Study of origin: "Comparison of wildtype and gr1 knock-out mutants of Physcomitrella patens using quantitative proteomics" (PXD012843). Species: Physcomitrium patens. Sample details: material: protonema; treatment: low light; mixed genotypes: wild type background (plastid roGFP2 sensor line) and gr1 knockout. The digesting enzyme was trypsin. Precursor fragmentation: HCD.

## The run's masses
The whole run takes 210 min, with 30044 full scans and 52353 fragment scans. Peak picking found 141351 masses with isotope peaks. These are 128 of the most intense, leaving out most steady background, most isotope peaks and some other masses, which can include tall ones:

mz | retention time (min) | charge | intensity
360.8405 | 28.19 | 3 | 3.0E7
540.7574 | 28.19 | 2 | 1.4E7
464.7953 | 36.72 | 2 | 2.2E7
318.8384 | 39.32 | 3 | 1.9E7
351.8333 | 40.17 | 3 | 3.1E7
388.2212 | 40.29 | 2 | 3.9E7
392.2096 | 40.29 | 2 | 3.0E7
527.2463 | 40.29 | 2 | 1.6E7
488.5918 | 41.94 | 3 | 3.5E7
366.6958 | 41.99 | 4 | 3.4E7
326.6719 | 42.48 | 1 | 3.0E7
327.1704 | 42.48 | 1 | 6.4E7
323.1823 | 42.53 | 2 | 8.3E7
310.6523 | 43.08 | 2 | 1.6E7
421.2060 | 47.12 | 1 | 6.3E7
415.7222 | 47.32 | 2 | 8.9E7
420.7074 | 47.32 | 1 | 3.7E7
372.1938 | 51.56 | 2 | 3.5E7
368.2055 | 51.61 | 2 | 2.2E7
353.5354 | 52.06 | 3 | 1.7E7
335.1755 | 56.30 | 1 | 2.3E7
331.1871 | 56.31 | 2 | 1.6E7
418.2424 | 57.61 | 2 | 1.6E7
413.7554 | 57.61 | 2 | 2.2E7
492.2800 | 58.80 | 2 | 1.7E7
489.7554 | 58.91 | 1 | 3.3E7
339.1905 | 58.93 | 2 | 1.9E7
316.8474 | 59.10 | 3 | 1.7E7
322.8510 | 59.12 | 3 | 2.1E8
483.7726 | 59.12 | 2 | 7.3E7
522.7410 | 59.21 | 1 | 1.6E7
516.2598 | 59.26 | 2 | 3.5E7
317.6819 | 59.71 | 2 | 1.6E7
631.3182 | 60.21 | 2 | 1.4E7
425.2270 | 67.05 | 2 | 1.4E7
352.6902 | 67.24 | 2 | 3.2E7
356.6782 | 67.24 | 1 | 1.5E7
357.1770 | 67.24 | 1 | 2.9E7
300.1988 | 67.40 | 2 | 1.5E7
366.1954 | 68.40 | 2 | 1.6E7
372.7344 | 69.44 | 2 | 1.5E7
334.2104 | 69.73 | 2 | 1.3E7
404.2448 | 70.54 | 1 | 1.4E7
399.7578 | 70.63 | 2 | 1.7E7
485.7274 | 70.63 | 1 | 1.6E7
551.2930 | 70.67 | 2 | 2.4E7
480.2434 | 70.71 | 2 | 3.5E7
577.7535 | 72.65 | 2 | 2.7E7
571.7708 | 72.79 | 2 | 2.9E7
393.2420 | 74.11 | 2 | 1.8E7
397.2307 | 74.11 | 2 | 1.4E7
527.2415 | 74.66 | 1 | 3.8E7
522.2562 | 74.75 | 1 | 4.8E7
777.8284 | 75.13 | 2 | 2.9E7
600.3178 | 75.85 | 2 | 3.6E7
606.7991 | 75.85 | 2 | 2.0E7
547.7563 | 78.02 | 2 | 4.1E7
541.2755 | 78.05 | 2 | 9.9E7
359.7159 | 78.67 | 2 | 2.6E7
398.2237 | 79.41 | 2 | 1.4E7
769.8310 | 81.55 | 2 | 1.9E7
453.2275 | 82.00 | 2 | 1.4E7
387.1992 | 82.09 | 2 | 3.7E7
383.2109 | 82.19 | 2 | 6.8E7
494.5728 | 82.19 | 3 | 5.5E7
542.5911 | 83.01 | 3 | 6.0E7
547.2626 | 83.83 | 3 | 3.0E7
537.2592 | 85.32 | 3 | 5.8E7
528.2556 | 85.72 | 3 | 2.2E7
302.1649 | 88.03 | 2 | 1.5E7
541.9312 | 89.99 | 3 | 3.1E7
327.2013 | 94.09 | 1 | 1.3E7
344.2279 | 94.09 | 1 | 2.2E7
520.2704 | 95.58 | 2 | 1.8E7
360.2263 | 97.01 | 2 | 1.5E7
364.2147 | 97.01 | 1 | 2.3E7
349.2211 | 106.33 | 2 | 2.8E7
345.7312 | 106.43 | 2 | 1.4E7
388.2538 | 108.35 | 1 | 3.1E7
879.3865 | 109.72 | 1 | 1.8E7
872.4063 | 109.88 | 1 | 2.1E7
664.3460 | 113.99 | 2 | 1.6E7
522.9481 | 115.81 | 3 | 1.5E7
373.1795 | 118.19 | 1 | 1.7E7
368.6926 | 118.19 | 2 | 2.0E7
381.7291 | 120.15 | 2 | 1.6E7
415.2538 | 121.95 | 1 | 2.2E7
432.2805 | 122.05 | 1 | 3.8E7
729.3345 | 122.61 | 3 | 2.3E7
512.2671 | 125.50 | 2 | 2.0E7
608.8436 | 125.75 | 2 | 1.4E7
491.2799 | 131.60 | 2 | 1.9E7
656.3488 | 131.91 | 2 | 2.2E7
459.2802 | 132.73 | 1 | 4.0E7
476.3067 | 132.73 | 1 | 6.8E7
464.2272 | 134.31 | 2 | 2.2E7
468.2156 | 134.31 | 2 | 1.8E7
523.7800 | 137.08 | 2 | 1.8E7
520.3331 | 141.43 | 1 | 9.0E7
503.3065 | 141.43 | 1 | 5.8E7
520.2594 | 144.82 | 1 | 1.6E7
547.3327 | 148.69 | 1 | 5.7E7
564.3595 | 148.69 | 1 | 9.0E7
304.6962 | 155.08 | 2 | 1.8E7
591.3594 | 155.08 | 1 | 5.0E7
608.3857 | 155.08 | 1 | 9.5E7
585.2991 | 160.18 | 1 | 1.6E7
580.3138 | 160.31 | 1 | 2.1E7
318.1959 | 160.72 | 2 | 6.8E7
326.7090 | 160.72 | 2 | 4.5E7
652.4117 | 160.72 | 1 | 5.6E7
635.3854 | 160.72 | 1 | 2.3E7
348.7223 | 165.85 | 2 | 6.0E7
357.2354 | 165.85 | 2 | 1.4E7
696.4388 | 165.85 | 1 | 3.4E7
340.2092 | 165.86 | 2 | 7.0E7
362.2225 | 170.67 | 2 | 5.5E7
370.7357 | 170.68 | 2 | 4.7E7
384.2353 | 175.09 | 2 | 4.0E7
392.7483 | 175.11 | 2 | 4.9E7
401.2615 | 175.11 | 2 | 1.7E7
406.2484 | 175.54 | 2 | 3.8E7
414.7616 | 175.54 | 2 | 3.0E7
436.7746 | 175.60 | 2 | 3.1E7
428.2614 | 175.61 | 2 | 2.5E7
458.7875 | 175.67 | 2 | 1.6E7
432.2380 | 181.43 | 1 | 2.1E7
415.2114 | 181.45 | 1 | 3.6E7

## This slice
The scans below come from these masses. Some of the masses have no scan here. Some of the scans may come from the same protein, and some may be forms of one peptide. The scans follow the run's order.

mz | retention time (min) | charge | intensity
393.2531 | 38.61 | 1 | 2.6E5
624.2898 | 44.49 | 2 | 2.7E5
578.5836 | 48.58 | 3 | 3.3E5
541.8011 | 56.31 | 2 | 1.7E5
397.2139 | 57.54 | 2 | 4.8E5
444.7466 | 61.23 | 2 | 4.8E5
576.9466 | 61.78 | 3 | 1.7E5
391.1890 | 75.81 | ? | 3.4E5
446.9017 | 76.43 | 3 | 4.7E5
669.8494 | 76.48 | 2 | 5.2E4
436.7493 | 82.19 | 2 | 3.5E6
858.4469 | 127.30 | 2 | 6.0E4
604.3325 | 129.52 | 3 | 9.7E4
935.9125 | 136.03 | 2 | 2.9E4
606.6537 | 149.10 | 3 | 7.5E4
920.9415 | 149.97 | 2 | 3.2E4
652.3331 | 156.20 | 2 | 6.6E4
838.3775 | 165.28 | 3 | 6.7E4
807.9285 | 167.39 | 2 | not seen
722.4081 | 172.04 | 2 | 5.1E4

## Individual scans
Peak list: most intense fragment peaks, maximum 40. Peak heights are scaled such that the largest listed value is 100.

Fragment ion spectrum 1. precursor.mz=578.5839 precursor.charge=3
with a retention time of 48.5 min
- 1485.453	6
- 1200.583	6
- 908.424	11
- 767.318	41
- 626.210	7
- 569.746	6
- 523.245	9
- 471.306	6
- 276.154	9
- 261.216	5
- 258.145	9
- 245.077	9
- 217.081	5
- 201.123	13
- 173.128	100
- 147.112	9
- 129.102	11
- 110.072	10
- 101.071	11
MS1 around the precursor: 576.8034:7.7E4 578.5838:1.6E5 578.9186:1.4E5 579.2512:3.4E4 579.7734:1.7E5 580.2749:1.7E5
Assignment: TVDEDEHSEISSEEK
Est. probability: 90%
Source protein: Uncharacterized protein (LOC112275049, A0A2K1IMV6)
What each peak is:
- H immonium, 110.072
- y1-18, 129.102
- y1, 147.112
- a2, 173.128
- b2, 201.123
- SE internal, 217.081
- DE internal, 245.077
- y2-18, 258.145
- y2, 276.154
- y9^2, 523.245
- y13^2, 767.318
- y8, 908.424

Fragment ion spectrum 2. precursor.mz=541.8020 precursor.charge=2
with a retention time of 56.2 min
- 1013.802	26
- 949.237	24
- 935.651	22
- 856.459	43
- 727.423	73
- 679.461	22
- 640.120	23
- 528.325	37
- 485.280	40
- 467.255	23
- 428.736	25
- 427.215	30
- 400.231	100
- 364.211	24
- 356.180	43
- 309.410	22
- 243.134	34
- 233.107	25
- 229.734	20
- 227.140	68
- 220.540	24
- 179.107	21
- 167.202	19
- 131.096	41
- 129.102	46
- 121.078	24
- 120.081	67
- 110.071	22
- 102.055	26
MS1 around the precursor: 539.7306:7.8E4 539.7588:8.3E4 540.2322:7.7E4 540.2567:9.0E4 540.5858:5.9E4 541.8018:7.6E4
Assignment: [Acetyl]-ALEAQKPAGR
Est. probability: 99%
Source protein: EF-hand domain-containing protein (LOC112278382, A0A2K1IB37)
What each peak is:
- E immonium, 102.055
- b2, 227.140
- LE internal, 243.134
- b3, 356.180
- y7^2, 364.211
- y4, 400.231
- b4, 427.215
- y8^2, 428.736
- y9^2, 485.280
- y5, 528.325
- y7, 727.423
- y8, 856.459

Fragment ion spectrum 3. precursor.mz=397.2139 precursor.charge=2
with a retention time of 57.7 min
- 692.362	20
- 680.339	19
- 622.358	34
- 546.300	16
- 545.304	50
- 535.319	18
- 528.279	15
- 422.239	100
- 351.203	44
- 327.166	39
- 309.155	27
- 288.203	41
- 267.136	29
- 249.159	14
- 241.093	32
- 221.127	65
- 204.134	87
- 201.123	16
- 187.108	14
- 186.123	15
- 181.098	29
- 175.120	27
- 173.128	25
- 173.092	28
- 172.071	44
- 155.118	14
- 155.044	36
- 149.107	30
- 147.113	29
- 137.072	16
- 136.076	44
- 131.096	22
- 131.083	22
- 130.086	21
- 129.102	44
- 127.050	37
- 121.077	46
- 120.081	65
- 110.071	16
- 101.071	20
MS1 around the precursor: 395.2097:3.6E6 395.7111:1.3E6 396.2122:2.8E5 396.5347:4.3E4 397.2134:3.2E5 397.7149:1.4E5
Assignment: GNSIAFGK
Est. probability: 99%
Source protein: Large ribosomal subunit protein uL16c (rpl16, Q6YXK9)
What each peak is:
- F immonium, 120.081
- y1-18, 129.102
- y1-17, 130.086
- y1, 147.113
- b2-17, 155.044
- b2, 172.071
- y2-18, 186.123
- y2-17, 187.108
- y2, 204.134
- b3-18, 241.093
- y3, 351.203
- y4, 422.239
- y5, 535.319
- y6, 622.358

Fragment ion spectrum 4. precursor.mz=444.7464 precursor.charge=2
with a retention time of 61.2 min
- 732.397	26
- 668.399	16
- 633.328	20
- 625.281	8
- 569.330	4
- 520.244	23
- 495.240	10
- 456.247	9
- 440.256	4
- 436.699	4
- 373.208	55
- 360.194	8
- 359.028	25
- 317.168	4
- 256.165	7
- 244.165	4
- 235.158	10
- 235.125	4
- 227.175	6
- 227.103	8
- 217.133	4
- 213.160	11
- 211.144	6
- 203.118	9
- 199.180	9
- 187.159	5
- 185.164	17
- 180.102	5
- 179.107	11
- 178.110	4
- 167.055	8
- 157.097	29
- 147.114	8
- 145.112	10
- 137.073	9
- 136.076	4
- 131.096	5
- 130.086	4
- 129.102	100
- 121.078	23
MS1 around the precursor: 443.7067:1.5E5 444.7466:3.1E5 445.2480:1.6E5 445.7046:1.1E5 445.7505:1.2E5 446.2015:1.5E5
Assignment: GVVIM[Oxidation]PEK
Est. probability: 99%
Source protein: Alpha/beta hydrolase fold-5 domain-containing protein (LOC112282501, A0A2K1KHY0)
What each peak is:
- a2, 129.102
- y1-17, 130.086
- y1, 147.114
- b2, 157.097
- VI-28 internal, 185.164
- VI internal, 213.160
- PE internal, 227.103
- b3, 256.165
- y5^2, 317.168
- VIM[Oxidation] internal, 360.194
- y3, 373.208
- y4-64, 456.247
- y4, 520.244
- y5-64, 569.330
- y5, 633.328
- y6-64, 668.399
- y6, 732.397

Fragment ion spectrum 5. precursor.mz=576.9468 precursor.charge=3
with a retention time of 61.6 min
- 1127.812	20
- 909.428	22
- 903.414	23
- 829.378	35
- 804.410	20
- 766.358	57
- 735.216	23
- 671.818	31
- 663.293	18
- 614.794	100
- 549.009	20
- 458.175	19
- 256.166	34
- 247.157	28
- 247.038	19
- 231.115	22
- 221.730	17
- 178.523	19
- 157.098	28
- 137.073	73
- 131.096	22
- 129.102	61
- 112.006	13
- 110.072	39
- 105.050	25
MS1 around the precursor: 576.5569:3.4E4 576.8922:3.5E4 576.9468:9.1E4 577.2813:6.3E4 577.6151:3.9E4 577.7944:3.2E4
Assignment: GVVMNPIDHPHGGGEGR
Est. probability: 90%
Source protein: Large ribosomal subunit protein uL2c (rpl2, P60407)
What each peak is:
- H immonium, 110.072
- a2, 129.102
- b2, 157.098
- VM internal, 231.115
- b3, 256.166
- y12^2, 614.794
- y13^2, 671.818
- y8, 766.358
- y9, 903.414

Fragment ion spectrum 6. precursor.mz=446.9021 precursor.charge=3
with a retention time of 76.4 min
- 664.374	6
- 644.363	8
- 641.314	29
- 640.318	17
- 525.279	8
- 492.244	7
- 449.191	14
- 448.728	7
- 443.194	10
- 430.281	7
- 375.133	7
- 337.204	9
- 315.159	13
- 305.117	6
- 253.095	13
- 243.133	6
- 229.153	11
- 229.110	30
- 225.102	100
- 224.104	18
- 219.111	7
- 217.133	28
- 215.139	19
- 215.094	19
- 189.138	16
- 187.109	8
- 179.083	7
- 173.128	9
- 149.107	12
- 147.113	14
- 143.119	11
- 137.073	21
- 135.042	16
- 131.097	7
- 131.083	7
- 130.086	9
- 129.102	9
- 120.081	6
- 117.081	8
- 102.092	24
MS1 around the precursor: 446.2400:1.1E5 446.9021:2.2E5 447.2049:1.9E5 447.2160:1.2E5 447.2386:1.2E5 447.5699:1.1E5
Assignment: IEISHDPTEAVK
Est. probability: 90%
Source protein: ornithine carbamoyltransferase (A0A7I4EKS7)
What each peak is:
- y1-18, 129.102
- y1-17, 130.086
- y1, 147.113
- a2, 215.139
- y2-17, 229.153
- b2, 243.133
- y8^2, 448.728
- y9^2, 492.244
- y6, 644.363

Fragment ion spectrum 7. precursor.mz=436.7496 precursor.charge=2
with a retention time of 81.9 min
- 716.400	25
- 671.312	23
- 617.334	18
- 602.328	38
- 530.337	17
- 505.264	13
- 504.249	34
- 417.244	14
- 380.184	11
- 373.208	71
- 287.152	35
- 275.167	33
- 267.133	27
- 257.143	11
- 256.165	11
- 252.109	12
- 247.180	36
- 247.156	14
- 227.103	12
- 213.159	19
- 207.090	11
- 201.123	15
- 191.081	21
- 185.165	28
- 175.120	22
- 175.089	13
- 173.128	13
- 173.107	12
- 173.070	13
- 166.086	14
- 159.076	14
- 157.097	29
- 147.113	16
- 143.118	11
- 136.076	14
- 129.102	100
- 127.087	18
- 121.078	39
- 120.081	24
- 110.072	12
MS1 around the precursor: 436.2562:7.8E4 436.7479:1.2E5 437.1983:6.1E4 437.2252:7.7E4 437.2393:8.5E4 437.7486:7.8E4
Against scan 4, this peptide measures about 15.99 Da lighter. Recurring here: that scan's b2, b3, y1 and y3. Shifted by that mass: that scan's y4 to 504.249, y5 to 617.334, y6 to 716.400.
Assignment: GVVIMPEK
Est. probability: 99%
Source protein: Alpha/beta hydrolase fold-5 domain-containing protein (LOC112282501, A0A2K1KHY0)
What each peak is:
- a2, 129.102
- y1, 147.113
- b2, 157.097
- b3, 256.165
- y3, 373.208
- y4, 504.249
- y5, 617.334
- y6, 716.400

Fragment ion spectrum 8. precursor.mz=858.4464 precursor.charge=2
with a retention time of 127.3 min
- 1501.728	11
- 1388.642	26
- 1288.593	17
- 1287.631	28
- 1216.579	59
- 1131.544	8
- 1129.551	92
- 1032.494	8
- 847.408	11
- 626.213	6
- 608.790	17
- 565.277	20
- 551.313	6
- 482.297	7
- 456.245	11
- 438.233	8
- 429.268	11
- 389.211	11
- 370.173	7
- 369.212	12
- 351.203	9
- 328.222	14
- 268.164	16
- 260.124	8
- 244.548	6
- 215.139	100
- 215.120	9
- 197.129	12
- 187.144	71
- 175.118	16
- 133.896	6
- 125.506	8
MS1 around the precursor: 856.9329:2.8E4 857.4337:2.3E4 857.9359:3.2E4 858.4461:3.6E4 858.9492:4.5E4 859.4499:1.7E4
Assignment: TIITASPGQSLEEVDR
Est. probability: 99%
Source protein: ornithine carbamoyltransferase (A0A7I4EKS7)
What each peak is:
- y1, 175.118
- a2, 187.144
- b2-18, 197.129
- b2, 215.139
- TAS internal, 260.124
- b3, 328.222
- SPGQ internal, 370.173
- y3, 389.211
- b4, 429.268
- b5-18, 482.297
- y10^2, 565.277
- y11^2, 608.790
- y7, 847.408
- y9, 1032.494
- y10, 1129.551
- y11, 1216.579
- y12, 1287.631
- y13, 1388.642
- y14, 1501.728

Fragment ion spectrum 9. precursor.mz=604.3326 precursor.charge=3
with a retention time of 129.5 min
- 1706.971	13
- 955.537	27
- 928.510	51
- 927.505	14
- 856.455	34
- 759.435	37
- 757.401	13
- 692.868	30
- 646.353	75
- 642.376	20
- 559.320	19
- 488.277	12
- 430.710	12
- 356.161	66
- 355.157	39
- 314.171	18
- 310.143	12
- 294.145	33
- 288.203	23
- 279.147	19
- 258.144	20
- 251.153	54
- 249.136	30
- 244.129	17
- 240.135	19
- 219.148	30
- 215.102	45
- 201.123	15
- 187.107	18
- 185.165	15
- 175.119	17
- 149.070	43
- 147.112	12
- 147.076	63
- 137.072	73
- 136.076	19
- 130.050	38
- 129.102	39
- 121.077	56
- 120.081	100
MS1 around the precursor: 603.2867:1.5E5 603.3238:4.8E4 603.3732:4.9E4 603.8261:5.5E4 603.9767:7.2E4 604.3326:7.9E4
Assignment: VDVLADDKVVDPVVAEK
Est. probability: 90%
Source protein: GS catalytic domain-containing protein (LOC112282347, A0A2K1LAP0)
What each peak is:
- y1-18, 129.102
- y1, 147.112
- a2, 187.107
- b2, 215.102
- y2-18, 258.144
- b3, 314.171
- y6, 642.376
- y13^2, 692.868
- y7, 757.401
- b8, 856.455
- y9, 955.537

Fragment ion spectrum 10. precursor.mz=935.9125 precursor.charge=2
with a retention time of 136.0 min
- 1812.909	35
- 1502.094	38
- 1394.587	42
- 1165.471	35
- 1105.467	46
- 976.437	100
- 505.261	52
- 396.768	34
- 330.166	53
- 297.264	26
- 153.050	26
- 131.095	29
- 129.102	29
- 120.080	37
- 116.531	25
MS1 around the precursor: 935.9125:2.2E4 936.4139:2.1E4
Assignment: TDIFSAMEGGNQDGAETK
Est. probability: 90%
Source protein: ornithine carbamoyltransferase (A0A7I4EKS7)
What each peak is:
- F immonium, 120.080
- y1-18, 129.102
- b3, 330.166
- y5, 505.261
- y10, 976.437
- y11, 1105.467
- y14, 1394.587

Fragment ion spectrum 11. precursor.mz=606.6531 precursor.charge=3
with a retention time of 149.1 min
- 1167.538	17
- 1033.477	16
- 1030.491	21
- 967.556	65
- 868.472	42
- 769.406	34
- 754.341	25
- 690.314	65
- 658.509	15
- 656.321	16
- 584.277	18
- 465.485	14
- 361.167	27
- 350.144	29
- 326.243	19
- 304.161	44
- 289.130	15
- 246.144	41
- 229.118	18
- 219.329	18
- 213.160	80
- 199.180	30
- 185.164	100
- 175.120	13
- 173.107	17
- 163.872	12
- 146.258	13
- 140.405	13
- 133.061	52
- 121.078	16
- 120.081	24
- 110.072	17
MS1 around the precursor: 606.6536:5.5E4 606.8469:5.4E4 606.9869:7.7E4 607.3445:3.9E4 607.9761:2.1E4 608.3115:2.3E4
Assignment: IVLIPDHYIFTSDER
Est. probability: 99%
Source protein: Aconitase/3-isopropylmalate dehydratase large subunit alpha/beta/alpha domain-containing protein (LOC112281814, A9TGU1)
What each peak is:
- H immonium, 110.072
- F immonium, 120.081
- y1, 175.120
- a2, 185.164
- b2, 213.160
- y2, 304.161
- b3, 326.243
- PDH internal, 350.144
- y9^2, 584.277
- y11^2, 690.314
- y6, 754.341
- y8, 1030.491
- y9, 1167.538

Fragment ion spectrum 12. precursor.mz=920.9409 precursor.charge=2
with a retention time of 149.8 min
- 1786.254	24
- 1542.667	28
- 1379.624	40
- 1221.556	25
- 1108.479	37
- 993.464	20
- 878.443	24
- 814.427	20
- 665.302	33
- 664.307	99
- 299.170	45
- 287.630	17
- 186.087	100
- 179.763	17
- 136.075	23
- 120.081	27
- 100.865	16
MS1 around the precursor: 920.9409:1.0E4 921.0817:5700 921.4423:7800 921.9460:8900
Assignment: ANIYGTLDDLTPGGYDR
Est. probability: 99%
Source protein: Alpha/beta hydrolase fold-5 domain-containing protein (LOC112282501, A0A2K1KHY0)
What each peak is:
- Y immonium, 136.075
- b2, 186.087
- b3, 299.170
- y6, 664.307
- y8, 878.443
- y9, 993.464
- y10, 1108.479
- y11, 1221.556
- y13, 1379.624

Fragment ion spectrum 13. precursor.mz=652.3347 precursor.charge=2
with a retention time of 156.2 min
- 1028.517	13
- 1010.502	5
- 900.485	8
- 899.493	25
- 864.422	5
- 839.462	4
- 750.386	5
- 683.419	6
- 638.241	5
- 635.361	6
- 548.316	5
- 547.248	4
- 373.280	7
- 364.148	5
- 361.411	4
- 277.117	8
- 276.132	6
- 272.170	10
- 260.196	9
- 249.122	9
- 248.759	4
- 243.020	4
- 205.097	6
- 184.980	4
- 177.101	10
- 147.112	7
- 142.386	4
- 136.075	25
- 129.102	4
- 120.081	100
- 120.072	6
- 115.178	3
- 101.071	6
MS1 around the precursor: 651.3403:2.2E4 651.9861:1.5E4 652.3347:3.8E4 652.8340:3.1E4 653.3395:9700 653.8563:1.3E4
Assignment: AGFESEFYLLK
Est. probability: 99%
Source protein: GS catalytic domain-containing protein (LOC112282347, A0A2K1LAP0)
What each peak is:
- a2, 101.071
- F immonium, 120.081
- y1-18, 129.102
- Y immonium, 136.075
- y1, 147.112
- GF-28 internal, 177.101
- GF internal, 205.097
- FE-28 internal, 249.122
- y2, 260.196
- b3, 276.132
- FE internal, 277.117
- FES internal, 364.148
- y3, 373.280
- y5, 683.419
- y7, 899.493
- y8-18, 1010.502
- y8, 1028.517

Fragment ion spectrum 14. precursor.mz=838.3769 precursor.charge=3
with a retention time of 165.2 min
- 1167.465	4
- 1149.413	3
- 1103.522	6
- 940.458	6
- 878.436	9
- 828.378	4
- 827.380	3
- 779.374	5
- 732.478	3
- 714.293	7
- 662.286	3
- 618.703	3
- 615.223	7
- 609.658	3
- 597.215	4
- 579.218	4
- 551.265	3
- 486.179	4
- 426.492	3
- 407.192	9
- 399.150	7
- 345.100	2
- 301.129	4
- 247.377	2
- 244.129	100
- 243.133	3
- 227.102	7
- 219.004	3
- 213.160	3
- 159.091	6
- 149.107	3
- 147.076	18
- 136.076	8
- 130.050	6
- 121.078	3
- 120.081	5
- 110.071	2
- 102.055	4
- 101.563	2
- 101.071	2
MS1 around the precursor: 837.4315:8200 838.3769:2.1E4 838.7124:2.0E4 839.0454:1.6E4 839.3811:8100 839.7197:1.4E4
Assignment: none found

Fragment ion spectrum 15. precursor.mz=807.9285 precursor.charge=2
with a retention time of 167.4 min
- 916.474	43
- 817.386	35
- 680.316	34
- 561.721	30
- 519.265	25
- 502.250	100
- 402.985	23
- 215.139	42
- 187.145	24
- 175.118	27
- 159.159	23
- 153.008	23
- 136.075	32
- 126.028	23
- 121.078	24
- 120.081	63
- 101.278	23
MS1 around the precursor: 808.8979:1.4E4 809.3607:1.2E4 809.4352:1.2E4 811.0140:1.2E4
Assignment: LTLEEIVESVPEEK
Est. probability: 90%
Source protein: glutamate synthase (NADH) (LOC112283025, A0A2K1KKC9)
What each peak is:
- a2, 187.145
- b2, 215.139
- y4, 502.250
- y7, 817.386
- y8, 916.474

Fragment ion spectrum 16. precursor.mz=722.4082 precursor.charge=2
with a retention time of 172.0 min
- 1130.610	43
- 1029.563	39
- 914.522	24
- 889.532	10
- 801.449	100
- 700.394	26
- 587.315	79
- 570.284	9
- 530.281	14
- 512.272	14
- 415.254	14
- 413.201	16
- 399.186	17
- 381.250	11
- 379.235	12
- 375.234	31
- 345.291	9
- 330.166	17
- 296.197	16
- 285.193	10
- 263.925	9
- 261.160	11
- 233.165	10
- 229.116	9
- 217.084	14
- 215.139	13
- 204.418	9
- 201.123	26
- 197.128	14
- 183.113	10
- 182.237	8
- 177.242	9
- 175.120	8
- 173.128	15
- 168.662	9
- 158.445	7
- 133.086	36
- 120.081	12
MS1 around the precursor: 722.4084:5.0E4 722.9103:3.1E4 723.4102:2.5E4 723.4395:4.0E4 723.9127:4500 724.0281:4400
Assignment: LSLTDITIPDLSR
Est. probability: 99%
Source protein: Large ribosomal subunit protein eL14 domain-containing protein (LOC112275530, A0A2K1IKD0)
What each peak is:
- a2, 173.128
- y1, 175.120
- b2-18, 183.113
- LT-18 internal, 197.128
- b2, 201.123
- LT internal, 215.139
- DI internal, 229.116
- b3-18, 296.197
- LTD internal, 330.166
- y3, 375.234
- PDLS internal, 413.201
- b4, 415.254
- b5-18, 512.272
- b5, 530.281
- y5-17, 570.284
- y5, 587.315
- y6, 700.394
- y7, 801.449
- y8, 914.522
- y9, 1029.563
- y10, 1130.610

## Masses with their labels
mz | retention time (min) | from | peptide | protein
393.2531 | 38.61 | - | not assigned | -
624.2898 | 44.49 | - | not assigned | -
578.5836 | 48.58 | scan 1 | TVDEDEHSEISSEEK | Uncharacterized protein (A0A2K1IMV6)
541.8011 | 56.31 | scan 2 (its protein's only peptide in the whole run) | [Acetyl]-ALEAQKPAGR | EF-hand domain-containing protein (A0A2K1IB37) (rests on one peptide)
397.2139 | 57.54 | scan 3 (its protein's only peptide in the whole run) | GNSIAFGK | rpl16 (rests on one peptide)
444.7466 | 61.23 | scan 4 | GVVIM[Oxidation]PEK | Alpha/beta hydrolase fold-5 domain-containing protein (A0A2K1KHY0)
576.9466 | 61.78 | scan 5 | GVVMNPIDHPHGGGEGR | rpl2
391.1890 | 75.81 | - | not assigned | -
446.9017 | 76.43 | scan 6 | IEISHDPTEAVK | ornithine carbamoyltransferase (A0A7I4EKS7)
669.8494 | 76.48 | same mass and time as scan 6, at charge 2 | IEISHDPTEAVK | ornithine carbamoyltransferase (A0A7I4EKS7)
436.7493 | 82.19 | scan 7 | GVVIMPEK | Alpha/beta hydrolase fold-5 domain-containing protein (A0A2K1KHY0)
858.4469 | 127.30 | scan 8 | TIITASPGQSLEEVDR | ornithine carbamoyltransferase (A0A7I4EKS7)
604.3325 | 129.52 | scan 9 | VDVLADDKVVDPVVAEK | GS catalytic domain-containing protein (A0A2K1LAP0)
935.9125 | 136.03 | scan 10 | TDIFSAMEGGNQDGAETK | ornithine carbamoyltransferase (A0A7I4EKS7)
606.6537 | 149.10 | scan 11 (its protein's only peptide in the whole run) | IVLIPDHYIFTSDER | Aconitase/3-isopropylmalate dehydratase large subunit alpha/beta/alpha domain-containing protein (A9TGU1) (rests on one peptide)
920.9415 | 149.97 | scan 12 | ANIYGTLDDLTPGGYDR | Alpha/beta hydrolase fold-5 domain-containing protein (A0A2K1KHY0)
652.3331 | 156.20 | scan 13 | AGFESEFYLLK | GS catalytic domain-containing protein (A0A2K1LAP0)
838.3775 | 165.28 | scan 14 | not assigned | -
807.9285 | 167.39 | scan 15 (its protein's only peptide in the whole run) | LTLEEIVESVPEEK | glutamate synthase (NADH) (A0A2K1KKC9) (rests on one peptide)
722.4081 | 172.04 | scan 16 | LSLTDITIPDLSR | Large ribosomal subunit protein eL14 domain-containing protein (A0A2K1IKD0)

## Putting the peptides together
- Scans 4, 7 and 12: 2 peptides of Alpha/beta hydrolase fold-5 domain-containing protein (LOC112282501, A0A2K1KHY0). These scans cover residues 80-87 and 428-444 of its 604 residues.
- Scans 6, 8 and 10: 3 peptides of ornithine carbamoyltransferase (A0A7I4EKS7). These scans cover residues 163-178, 262-279 and 483-494 of its 584 residues.
- Scans 9 and 13: 2 peptides of GS catalytic domain-containing protein (LOC112282347, A0A2K1LAP0). These scans cover residues 453-469 and 596-606 of its 908 residues.